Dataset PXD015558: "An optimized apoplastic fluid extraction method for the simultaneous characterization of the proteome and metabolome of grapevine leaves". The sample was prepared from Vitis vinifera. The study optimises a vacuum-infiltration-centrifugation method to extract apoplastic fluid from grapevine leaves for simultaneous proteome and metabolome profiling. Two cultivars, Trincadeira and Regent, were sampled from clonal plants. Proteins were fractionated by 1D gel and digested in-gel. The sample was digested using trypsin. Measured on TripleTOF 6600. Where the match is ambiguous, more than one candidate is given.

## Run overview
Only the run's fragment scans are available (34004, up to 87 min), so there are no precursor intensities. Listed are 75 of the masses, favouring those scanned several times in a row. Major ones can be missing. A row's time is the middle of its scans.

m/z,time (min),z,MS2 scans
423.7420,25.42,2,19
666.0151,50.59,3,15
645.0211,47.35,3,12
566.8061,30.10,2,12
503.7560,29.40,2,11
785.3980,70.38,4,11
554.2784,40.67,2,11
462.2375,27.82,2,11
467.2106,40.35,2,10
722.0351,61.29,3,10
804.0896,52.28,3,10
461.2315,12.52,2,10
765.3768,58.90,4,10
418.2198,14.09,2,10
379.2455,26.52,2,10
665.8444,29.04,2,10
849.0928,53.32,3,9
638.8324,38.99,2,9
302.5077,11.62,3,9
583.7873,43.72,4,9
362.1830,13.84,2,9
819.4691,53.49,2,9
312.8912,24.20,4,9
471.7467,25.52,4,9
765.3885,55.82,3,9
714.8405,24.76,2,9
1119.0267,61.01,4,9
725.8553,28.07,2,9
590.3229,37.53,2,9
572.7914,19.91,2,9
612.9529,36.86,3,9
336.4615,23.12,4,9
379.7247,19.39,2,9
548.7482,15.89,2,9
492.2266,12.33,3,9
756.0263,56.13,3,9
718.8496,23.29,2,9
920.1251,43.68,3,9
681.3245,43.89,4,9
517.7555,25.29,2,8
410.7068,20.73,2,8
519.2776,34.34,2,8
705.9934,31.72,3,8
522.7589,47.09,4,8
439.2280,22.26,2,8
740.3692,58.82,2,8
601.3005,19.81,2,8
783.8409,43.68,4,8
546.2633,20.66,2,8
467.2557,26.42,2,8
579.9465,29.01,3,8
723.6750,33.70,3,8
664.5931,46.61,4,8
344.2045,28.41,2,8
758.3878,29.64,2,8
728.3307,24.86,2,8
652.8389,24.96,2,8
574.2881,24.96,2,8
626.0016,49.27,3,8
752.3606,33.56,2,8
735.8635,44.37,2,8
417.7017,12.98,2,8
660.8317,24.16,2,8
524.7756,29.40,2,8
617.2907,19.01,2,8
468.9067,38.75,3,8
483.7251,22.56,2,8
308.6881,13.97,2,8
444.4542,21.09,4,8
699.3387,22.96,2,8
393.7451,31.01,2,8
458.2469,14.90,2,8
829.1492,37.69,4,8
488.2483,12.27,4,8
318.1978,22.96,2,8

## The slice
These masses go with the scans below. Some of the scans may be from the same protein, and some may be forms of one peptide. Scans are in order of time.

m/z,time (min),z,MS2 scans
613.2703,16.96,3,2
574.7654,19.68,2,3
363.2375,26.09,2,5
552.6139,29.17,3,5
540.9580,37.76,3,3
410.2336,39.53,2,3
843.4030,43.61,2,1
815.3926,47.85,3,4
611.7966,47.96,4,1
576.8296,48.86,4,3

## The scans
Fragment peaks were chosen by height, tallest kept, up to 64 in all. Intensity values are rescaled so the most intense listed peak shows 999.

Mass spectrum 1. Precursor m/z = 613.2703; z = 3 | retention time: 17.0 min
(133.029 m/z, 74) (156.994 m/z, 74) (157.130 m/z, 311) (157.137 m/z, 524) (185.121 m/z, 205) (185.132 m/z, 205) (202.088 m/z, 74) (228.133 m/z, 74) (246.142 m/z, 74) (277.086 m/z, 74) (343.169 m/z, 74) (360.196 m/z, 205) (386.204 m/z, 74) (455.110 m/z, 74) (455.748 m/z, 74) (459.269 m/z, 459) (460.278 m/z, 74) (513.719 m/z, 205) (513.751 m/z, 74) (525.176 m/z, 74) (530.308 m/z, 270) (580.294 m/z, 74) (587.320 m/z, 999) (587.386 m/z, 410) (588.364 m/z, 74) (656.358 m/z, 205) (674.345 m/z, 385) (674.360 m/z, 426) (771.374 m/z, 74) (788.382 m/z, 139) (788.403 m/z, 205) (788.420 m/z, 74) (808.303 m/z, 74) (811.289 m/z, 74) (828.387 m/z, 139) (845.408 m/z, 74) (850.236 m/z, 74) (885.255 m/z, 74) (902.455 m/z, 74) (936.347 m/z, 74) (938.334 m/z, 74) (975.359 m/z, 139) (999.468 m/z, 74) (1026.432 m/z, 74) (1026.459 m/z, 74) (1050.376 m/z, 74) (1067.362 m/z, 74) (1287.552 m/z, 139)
Suggested sequence: AINSM(ox)EC(cam)NGGNSGAVNAR
Certainty: very high, 99%
Source protein: chitinase (EP3_26, A0A438HVZ7)
Peaks accounted for: 157.137 (a2); 185.132 (b2); 228.133 (internal IN); 277.086 (internal M(ox)E); 343.169 (y3-NH3); 360.196 (y3); 386.204 (b4); 459.269 (y4); 460.278 (y4 M+1); 530.308 (y5); 587.320 (y6); 656.358 (y7-H2O); 674.360 (y7); 771.374 (y8-NH3); 788.403 (y8); 828.387 (y9-NH3); 845.408 (y9); 902.455 (y10); 936.347 (b8); 975.359 (b9-H2O); 999.468 (y11-NH3); 1050.376 (b10); 1287.552 (y13-H2O)

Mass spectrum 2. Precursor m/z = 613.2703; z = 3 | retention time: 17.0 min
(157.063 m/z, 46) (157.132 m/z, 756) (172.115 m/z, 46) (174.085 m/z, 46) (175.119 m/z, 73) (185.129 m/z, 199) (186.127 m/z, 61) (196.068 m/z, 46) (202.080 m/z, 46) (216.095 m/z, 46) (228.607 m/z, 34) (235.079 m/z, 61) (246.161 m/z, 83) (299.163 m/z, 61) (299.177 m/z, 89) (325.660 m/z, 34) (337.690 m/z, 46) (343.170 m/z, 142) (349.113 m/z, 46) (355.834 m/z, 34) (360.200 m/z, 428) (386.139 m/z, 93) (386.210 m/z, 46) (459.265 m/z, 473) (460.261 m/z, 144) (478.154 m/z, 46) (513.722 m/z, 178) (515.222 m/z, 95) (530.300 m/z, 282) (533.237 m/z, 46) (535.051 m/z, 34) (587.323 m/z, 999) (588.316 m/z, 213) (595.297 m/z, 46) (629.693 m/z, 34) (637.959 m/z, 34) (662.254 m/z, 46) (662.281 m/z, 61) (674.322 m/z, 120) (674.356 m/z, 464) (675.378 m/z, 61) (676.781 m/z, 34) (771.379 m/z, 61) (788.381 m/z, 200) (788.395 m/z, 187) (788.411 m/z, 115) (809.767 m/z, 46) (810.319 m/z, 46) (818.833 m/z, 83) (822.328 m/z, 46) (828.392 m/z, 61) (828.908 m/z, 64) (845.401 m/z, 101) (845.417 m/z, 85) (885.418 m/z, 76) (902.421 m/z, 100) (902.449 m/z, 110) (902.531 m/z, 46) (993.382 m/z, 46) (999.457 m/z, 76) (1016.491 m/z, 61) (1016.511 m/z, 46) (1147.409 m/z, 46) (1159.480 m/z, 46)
The same precursor as scan 1 and at about the same time. Recurring here: that scan's y3, y4, y5, y6, y7, y8, y9 and y10.
Suggested sequence: AINSM(ox)EC(cam)NGGNSGAVNAR
Certainty: very high, 99%
Source protein: chitinase (EP3_26, A0A438HVZ7)
Peaks accounted for: 157.132 (a2); 174.085 (internal NS-CO); 175.119 (y1); 185.129 (b2); 202.080 (internal NS); 216.095 (internal SGA); 235.079 (internal SM(ox)); 246.161 (y2); 299.177 (b3); 337.690 (y7 2+); 343.170 (y3-NH3); 349.113 (internal NSM(ox)); 360.200 (y3); 386.210 (b4); 459.265 (y4); 460.261 (y4 M+1); 515.222 (b5-H2O); 530.300 (y5); 533.237 (b5); 587.323 (y6); 588.316 (y6 M+1); 662.281 (b6); 674.356 (y7); 771.379 (y8-NH3); 788.395 (y8); 818.833 (y16-NH3 2+); 822.328 (b7); 828.392 (y9-NH3); 845.417 (y9); 885.418 (y10-NH3); 902.449 (y10); 993.382 (b9); 999.457 (y11-NH3); 1016.491 (y11); 1147.409 (b11-NH3); 1159.480 (y12-NH3)

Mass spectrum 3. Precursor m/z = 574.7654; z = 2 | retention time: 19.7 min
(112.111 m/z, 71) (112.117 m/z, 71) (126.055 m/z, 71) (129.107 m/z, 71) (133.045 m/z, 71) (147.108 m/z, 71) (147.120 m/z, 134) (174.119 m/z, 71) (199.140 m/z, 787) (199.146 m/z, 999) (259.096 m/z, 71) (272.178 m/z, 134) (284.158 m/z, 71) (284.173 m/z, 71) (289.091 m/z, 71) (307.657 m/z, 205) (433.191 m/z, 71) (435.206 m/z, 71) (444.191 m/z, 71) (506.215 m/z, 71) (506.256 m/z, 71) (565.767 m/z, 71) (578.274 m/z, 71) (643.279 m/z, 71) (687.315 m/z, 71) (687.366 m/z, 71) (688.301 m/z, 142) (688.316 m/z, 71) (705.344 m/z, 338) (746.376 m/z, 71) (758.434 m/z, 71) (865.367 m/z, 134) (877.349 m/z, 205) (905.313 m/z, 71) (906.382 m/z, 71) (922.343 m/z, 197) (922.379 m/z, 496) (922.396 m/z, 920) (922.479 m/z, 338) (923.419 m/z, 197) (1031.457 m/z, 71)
Suggested sequence: not identified

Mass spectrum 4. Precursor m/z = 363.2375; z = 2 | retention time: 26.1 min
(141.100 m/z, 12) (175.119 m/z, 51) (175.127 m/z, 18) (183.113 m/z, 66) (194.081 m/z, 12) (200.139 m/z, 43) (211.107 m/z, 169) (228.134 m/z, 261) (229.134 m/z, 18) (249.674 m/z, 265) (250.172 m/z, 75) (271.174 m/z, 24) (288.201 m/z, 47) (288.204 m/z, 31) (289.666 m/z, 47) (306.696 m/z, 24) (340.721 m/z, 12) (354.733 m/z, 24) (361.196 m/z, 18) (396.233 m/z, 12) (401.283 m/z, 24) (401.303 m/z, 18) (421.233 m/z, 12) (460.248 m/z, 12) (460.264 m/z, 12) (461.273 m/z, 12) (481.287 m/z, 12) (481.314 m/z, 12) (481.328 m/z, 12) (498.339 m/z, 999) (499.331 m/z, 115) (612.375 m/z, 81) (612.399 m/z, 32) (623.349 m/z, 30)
Suggested sequence: not identified

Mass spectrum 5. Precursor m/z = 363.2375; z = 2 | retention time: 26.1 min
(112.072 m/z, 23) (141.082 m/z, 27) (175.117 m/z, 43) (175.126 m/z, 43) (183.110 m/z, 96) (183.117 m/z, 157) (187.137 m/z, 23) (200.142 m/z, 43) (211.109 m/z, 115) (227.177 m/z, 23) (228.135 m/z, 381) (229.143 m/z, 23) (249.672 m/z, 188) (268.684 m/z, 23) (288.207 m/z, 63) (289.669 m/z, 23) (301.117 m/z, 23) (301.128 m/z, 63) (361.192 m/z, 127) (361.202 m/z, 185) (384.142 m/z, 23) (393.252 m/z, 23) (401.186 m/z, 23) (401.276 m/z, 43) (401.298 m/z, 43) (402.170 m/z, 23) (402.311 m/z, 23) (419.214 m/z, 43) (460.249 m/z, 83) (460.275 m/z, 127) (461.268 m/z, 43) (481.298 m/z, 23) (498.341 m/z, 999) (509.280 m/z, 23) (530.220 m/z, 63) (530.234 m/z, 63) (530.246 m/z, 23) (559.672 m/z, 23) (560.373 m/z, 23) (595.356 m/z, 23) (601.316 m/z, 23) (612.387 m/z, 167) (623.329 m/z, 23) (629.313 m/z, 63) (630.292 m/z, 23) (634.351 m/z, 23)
Suggested sequence: no peptide assigned

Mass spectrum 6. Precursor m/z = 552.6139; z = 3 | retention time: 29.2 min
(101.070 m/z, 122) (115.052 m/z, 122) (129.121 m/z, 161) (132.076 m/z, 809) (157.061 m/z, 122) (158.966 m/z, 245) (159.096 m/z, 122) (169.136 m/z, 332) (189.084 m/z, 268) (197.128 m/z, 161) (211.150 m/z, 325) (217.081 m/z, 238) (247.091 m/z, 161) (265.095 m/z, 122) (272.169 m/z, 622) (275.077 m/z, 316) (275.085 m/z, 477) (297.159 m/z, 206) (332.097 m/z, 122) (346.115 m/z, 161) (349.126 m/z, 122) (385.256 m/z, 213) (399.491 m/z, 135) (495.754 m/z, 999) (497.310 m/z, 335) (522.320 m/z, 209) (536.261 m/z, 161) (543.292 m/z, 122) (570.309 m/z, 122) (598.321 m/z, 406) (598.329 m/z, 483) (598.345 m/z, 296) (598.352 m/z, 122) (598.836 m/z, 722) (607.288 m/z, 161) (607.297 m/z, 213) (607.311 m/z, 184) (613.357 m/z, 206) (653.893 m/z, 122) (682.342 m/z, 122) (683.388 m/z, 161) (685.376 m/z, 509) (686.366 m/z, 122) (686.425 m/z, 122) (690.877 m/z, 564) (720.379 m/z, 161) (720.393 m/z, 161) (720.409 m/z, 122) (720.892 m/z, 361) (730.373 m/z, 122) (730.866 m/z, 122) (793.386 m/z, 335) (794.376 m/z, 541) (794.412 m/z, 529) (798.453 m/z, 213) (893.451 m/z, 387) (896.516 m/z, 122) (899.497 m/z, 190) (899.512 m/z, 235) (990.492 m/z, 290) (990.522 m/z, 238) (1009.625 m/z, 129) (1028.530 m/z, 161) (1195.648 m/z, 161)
Suggested sequence: NC(cam)GQPAQTLYHIPR selected as M+1
Certainty: very high, 99%
Source protein: Beta-galactosidase (VitviT2T_015009, A0ABY9CMQ8)
Peaks accounted for: 101.070 (imm Q); 247.091 (a2); 272.169 (y2); 275.085 (b2); 297.159 (internal QPA); 332.097 (b3); 346.115 (internal C(cam)GQ); 385.256 (y3); 522.320 (y4); 598.329 (y10 2+); 598.836 (y10 2+ M+1); 682.342 (y12-NH3 2+); 685.376 (y5); 690.877 (y12 2+); 798.453 (y6); 899.512 (y7); 1195.648 (y10)

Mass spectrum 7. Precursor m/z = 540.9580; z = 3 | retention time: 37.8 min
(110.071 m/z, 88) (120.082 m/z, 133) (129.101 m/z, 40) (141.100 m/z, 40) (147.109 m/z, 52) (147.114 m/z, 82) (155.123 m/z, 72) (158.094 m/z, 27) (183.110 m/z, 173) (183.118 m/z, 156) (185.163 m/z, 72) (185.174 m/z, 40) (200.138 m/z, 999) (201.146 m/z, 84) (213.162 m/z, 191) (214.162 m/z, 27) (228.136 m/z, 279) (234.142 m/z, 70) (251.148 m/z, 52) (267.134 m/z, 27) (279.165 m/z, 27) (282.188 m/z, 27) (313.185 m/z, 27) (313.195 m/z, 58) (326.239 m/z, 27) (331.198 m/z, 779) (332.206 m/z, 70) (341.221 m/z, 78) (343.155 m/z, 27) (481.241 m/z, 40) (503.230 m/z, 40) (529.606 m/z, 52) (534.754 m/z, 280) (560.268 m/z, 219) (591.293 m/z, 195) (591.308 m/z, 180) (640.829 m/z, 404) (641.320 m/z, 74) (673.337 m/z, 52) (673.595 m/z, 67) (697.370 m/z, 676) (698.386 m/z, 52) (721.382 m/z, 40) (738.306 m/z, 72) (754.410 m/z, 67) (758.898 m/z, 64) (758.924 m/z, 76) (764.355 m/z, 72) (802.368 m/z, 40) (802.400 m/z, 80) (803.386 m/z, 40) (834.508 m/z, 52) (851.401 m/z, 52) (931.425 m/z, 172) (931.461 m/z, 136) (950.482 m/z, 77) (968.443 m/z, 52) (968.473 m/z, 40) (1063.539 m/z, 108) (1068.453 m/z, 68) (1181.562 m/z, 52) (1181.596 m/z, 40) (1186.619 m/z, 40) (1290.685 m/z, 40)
Suggested sequence: NLLVLHEELGGDPSK
Certainty: very high, 99%
Source protein: Beta-galactosidase (VitviT2T_015009, A0ABY9CMQ8)
Peaks accounted for: 110.071 (imm H); 129.101 (y1-H2O); 147.114 (y1); 185.163 (internal LV-CO); 200.138 (a2); 213.162 (internal LV); 214.162 (internal LV M+1); 228.136 (b2); 234.142 (y2); 251.148 (internal LH); 313.185 (y3-H2O); 326.239 (internal LLV); 331.198 (y3); 332.206 (y3 M+1); 341.221 (b3); 503.230 (y5); 534.754 (y10 2+); 560.268 (y6); 591.293 (y11 2+); 640.829 (y12 2+); 641.320 (y12 2+ M+1); 673.337 (y7); 697.370 (y13 2+); 802.400 (y8); 931.425 (y9); 931.461 (b8-NH3); 1181.596 (y11); 1290.685 (b12)

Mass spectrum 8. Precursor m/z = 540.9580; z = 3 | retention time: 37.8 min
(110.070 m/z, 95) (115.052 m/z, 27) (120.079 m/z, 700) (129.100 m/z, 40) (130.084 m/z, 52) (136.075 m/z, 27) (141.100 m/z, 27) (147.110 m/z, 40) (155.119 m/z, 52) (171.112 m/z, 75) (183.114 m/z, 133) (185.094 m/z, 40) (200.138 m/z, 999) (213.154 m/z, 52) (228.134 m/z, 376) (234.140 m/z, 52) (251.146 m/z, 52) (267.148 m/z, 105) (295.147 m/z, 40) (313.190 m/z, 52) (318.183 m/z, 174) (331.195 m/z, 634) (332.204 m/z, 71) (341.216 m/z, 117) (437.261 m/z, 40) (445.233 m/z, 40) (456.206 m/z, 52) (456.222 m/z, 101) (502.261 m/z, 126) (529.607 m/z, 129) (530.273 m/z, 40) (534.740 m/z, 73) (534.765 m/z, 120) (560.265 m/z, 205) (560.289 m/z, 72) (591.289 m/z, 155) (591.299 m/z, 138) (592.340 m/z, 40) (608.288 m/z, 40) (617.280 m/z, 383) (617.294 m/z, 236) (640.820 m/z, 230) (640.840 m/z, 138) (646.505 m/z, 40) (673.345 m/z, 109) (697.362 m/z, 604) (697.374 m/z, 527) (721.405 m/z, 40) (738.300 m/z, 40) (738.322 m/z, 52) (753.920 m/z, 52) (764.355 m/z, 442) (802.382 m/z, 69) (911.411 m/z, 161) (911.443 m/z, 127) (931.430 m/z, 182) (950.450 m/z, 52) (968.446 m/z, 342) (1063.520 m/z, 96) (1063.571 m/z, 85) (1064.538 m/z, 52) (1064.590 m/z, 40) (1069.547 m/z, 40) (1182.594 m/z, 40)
The same precursor as scan 7 and at about the same time. The peaks in common include scan 7's y3, y6, y7, y8, y9, y11 2+, y12 2+ and y13 2+.
Suggested sequence: NLLVLHEELGGDPSK
Certainty: very high, 99%
Source protein: Beta-galactosidase (VitviT2T_015009, A0ABY9CMQ8)
Peaks accounted for: 110.070 (imm H); 115.052 (internal GG); 129.100 (y1-H2O); 130.084 (y1-NH3); 147.110 (y1); 171.112 (internal LG); 185.094 (internal PS); 200.138 (a2); 213.154 (internal LV); 228.134 (b2); 234.140 (y2); 251.146 (internal LH); 313.190 (y3-H2O); 331.195 (y3); 332.204 (y3 M+1); 341.216 (b3); 534.740 (y10 2+); 560.265 (y6); 591.289 (y11 2+); 640.820 (y12 2+); 673.345 (y7); 697.374 (y13 2+); 753.920 (y14 2+); 802.382 (y8); 931.430 (y9)

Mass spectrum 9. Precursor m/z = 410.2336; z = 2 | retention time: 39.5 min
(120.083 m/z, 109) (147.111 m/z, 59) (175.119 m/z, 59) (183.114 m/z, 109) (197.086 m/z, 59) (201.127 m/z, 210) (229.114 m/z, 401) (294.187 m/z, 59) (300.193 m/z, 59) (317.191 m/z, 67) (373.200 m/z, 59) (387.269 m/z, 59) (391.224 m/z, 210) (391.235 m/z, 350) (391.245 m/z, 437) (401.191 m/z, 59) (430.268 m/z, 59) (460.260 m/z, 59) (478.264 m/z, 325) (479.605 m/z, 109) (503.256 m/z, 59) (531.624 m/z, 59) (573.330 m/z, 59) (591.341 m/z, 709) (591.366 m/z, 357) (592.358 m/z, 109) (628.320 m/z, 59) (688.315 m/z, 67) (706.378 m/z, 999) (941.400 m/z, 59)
Suggested sequence: unidentified

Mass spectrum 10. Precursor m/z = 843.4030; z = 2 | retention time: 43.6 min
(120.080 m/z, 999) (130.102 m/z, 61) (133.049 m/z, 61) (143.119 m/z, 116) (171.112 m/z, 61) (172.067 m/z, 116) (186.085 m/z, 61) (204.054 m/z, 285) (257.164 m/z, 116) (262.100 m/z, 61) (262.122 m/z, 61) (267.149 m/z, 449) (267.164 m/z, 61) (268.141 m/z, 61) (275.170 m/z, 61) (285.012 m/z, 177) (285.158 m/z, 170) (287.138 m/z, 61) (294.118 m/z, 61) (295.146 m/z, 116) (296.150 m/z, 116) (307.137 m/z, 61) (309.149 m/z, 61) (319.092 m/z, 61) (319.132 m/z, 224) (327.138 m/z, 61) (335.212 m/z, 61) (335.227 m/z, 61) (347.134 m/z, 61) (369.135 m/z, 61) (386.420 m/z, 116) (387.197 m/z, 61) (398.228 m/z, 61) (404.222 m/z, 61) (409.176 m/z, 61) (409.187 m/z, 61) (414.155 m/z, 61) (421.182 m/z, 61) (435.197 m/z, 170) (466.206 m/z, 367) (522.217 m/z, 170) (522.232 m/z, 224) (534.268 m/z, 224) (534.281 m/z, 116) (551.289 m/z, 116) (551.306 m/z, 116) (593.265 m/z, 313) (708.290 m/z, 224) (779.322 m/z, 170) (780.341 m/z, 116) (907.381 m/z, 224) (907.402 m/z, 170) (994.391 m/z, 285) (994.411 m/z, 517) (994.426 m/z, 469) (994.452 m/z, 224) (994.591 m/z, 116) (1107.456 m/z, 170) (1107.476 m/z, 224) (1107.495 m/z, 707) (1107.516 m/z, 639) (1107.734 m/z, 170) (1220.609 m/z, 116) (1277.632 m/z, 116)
Suggested sequence: FFNGILSQADASC(cam)AGK
Certainty: very high, 99%
Source protein: chitinase (EP3_26, A0A438HVZ7)
Peaks accounted for: 120.080 (imm F); 143.119 (internal GI-CO); 171.112 (internal GI); 257.164 (y3-H2O); 262.122 (internal FN); 267.149 (a2); 275.170 (y3); 285.158 (internal NGI); 287.138 (internal SQA); 295.146 (b2); 409.187 (b3); 435.197 (y4); 466.206 (b4); 522.232 (y5); 593.265 (y6); 708.290 (y7); 779.322 (y8); 907.402 (y9); 994.426 (y10); 1107.516 (y11); 1220.609 (y12); 1277.632 (y13)

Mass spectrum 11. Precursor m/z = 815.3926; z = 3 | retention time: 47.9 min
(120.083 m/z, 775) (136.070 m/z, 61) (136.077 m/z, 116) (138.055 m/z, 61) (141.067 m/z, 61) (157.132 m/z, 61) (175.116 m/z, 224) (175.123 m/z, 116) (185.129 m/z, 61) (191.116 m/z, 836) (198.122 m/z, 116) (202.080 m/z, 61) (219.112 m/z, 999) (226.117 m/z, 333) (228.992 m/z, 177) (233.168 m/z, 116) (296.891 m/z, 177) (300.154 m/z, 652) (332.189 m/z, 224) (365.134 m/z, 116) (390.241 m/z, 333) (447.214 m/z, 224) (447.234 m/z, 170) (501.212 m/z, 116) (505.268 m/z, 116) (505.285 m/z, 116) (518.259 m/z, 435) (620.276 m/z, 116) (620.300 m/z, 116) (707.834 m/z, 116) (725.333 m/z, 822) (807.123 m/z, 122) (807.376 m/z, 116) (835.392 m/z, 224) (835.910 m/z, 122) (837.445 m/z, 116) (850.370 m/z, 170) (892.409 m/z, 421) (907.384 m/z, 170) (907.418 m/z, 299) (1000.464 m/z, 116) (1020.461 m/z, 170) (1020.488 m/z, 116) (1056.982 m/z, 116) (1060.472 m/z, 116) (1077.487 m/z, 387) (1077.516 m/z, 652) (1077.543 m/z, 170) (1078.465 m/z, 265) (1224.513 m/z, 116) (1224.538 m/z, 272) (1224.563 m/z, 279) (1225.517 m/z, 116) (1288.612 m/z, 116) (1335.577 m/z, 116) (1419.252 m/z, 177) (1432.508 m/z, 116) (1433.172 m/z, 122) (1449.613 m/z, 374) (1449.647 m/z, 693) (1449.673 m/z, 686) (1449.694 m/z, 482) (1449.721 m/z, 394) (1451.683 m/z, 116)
Suggested sequence: AFLDALNSYPQFGQGGSADDSKR
Certainty: very high, 99%
Source protein: chitinase (EP3_26, A0A438HVZ7)
Peaks accounted for: 120.083 (imm F); 136.077 (imm Y); 157.132 (internal AL-CO); 175.116 (y1); 185.129 (internal AL); 191.116 (a2); 198.122 (internal PQ-CO); 202.080 (internal NS); 219.112 (b2); 226.117 (internal PQ); 300.154 (internal LDA); 332.189 (b3); 390.241 (y3); 447.214 (b4); 505.268 (y4); 518.259 (b5); 620.300 (y5); 725.333 (y14 2+); 835.392 (y8); 850.370 (y16 2+); 892.409 (y9); 907.418 (y17 2+); 1020.461 (y10); 1056.982 (y20 2+); 1060.472 (y11-NH3); 1077.487 (y11); 1224.563 (y12); 1335.577 (y13-NH3); 1449.673 (y14)

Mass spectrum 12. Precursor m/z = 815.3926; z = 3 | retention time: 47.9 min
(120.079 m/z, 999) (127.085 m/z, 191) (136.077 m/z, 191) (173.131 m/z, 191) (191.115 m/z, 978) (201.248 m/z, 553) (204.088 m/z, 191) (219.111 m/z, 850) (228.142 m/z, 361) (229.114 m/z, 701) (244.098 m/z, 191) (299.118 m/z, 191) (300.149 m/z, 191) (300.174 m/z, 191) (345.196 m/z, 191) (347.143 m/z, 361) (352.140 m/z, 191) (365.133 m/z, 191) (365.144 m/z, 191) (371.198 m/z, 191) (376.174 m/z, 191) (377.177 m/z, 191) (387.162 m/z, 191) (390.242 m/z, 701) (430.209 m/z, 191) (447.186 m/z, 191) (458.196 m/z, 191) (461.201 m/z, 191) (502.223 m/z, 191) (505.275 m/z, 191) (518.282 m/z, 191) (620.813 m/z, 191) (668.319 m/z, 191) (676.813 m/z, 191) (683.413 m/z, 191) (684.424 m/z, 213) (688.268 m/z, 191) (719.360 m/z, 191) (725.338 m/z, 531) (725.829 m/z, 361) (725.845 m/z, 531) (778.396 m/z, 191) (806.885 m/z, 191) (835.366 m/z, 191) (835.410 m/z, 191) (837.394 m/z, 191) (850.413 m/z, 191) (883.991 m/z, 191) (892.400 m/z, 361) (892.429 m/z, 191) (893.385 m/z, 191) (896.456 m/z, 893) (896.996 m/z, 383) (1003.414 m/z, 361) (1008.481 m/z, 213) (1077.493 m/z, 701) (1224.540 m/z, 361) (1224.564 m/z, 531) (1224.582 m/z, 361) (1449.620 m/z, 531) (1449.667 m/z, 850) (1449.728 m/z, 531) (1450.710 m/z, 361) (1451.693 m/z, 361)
The same precursor as scan 11 and at about the same time. Shared peaks include scan 11's y3, y4, y8, y9, y11, y12, y14 and y14 2+.
Suggested sequence: AFLDALNSYPQFGQGGSADDSKR
Certainty: very high, 99%
Source protein: chitinase (EP3_26, A0A438HVZ7)
Peaks accounted for: 120.079 (imm F); 136.077 (imm Y); 191.115 (a2); 219.111 (b2); 229.114 (internal LD); 365.144 (internal NSY); 390.242 (y3); 430.209 (internal PQFG); 502.223 (y10-NH3 2+); 505.275 (y4); 668.319 (y13-NH3 2+); 676.813 (y13 2+); 725.338 (y14 2+); 725.829 (y14 2+ M+1); 725.845 (y14 2+ M+1); 778.396 (y7); 806.885 (y15 2+); 835.410 (y8); 850.413 (y16 2+); 892.400 (y9); 1003.414 (y10-NH3); 1077.493 (y11); 1224.564 (y12); 1449.667 (y14)

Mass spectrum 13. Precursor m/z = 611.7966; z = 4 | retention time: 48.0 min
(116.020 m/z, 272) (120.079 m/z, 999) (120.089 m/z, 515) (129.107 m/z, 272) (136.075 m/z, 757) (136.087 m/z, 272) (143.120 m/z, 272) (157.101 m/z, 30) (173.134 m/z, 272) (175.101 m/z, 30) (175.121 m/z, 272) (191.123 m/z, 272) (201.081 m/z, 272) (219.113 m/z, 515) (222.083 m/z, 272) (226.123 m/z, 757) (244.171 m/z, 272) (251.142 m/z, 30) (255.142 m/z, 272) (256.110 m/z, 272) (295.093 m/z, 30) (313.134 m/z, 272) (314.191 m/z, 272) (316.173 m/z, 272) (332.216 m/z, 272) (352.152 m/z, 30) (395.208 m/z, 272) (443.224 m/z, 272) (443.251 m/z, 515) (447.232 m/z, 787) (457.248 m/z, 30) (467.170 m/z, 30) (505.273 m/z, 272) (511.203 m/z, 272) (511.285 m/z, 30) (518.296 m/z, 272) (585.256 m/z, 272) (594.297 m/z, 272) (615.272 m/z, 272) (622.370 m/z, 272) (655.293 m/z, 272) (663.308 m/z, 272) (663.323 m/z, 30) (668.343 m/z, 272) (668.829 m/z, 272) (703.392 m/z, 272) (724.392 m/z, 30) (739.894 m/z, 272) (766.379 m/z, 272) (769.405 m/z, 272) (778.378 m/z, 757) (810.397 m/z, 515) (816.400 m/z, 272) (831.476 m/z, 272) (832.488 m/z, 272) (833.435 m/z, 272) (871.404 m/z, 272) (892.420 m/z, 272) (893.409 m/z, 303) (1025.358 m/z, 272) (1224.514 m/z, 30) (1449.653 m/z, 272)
The same neutral mass as scan 11, at another charge and at about the same time. The peaks in common include scan 11's b2, y1, y4, y9 and y14.
Suggested sequence: AFLDALNSYPQFGQGGSADDSKR
Certainty: high, 90%
Source protein: chitinase (EP3_26, A0A438HVZ7)
Peaks accounted for: 120.079 (imm F); 136.075 (imm Y); 175.121 (y1); 191.123 (a2); 219.113 (b2); 314.191 (b3-H2O); 447.232 (b4); 505.273 (y4); 778.378 (y7); 892.420 (y9); 893.409 (y9 M+1); 1449.653 (y14)

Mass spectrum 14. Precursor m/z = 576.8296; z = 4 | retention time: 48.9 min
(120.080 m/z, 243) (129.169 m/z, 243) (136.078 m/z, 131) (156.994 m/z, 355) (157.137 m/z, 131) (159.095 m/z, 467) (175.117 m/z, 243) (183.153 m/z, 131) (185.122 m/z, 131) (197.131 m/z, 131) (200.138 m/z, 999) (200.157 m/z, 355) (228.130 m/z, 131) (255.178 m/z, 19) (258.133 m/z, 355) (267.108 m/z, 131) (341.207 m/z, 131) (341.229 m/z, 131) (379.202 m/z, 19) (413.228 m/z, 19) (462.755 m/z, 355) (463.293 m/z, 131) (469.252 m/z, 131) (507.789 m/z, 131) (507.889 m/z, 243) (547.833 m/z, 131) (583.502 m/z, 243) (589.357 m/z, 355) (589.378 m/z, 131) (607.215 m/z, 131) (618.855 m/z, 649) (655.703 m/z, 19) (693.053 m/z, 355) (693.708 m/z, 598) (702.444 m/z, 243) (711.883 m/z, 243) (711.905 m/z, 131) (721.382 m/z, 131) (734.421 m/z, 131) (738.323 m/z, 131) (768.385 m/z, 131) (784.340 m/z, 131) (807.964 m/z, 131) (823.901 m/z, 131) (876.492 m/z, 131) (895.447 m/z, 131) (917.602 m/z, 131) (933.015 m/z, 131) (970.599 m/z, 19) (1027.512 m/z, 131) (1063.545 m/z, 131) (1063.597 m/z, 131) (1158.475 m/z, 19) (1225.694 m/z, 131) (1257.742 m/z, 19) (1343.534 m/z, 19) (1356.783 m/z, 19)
Compared with scan 7, this peptide measures about 683.44 Da heavier. Recurring here: scan 7's b2 and b3. Moved by the same mass, divided by the ion's charge: that scan's y7 to 1356.783 (y13 here), y10 2+ to 876.492 (y16 2+ here), y11 2+ to 933.015 (y17 2+ here).
Suggested sequence: NLLVLHEELGGDPSKISLLTR
Certainty: very high, 99%
Source protein: Beta-galactosidase (VitviT2T_015009, A0ABY9CMQ8)
Peaks accounted for: 175.117 (y1); 200.138 (a2); 228.130 (b2); 341.229 (b3); 589.357 (y5); 693.053 (y19 3+); 702.444 (y6); 734.421 (y14-H2O 2+); 807.964 (y15 2+); 876.492 (y16 2+); 917.602 (y8); 933.015 (y17 2+); 1225.694 (y12-H2O); 1356.783 (y13)

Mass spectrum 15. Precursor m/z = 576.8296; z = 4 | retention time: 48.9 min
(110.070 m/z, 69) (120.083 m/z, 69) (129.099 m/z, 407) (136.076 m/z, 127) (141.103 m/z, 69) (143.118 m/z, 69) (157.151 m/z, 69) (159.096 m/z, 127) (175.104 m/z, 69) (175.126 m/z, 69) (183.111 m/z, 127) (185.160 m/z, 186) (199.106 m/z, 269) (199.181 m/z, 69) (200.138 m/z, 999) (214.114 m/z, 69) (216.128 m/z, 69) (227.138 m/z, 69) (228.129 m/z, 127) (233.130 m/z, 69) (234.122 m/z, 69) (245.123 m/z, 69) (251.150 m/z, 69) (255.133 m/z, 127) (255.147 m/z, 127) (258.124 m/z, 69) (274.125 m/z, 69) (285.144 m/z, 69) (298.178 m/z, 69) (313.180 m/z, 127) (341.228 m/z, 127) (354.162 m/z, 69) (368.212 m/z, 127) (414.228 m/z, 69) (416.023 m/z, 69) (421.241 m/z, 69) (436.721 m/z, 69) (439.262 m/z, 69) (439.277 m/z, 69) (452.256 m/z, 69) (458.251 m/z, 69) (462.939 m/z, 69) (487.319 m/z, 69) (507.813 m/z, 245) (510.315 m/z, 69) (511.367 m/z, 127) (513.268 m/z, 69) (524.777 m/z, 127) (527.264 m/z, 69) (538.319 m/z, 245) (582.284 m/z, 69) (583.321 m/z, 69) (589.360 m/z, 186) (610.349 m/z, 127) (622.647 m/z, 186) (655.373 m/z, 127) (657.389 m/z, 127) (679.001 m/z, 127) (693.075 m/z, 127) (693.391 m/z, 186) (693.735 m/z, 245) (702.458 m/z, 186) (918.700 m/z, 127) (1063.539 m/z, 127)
The same precursor as scan 14 and at about the same time. Recurring here: that scan's b2, b3, y5 and y6.
Suggested sequence: NLLVLHEELGGDPSKISLLTR
Certainty: high, 90%
Source protein: Beta-galactosidase (VitviT2T_015009, A0ABY9CMQ8)
Peaks accounted for: 110.070 (imm H); 175.126 (y1); 200.138 (a2); 228.129 (b2); 341.228 (b3); 507.813 (y9 2+); 589.360 (y5); 655.373 (y18 3+); 693.075 (y19 3+); 702.458 (y6)

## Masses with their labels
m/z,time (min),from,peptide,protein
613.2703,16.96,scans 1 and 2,AINSM(ox)EC(cam)NGGNSGAVNAR,chitinase (A0A438HVZ7)
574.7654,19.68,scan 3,no label,-
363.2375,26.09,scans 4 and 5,no label,-
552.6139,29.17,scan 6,NC(cam)GQPAQTLYHIPR selected as M+1,Beta-galactosidase (A0ABY9CMQ8)
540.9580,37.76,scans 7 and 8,NLLVLHEELGGDPSK,Beta-galactosidase (A0ABY9CMQ8)
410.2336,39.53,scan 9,no label,-
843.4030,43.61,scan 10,FFNGILSQADASC(cam)AGK,chitinase (A0A438HVZ7)
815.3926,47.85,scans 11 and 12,AFLDALNSYPQFGQGGSADDSKR,chitinase (A0A438HVZ7)
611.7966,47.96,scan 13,AFLDALNSYPQFGQGGSADDSKR,chitinase (A0A438HVZ7)
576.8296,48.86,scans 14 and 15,NLLVLHEELGGDPSKISLLTR,Beta-galactosidase (A0ABY9CMQ8)

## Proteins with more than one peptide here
- Scans 1, 2, 10, 11, 12 and 13: 3 peptides of chitinase (EP3_26, A0A438HVZ7). These scans cover residues 81-96, 103-125 and 235-252 of its 273 residues.
- Scans 6, 7, 8, 14 and 15: 3 peptides of Beta-galactosidase (VitviT2T_015009, A0ABY9CMQ8). These scans cover residues 690-703 and 711-731 of its 843 residues.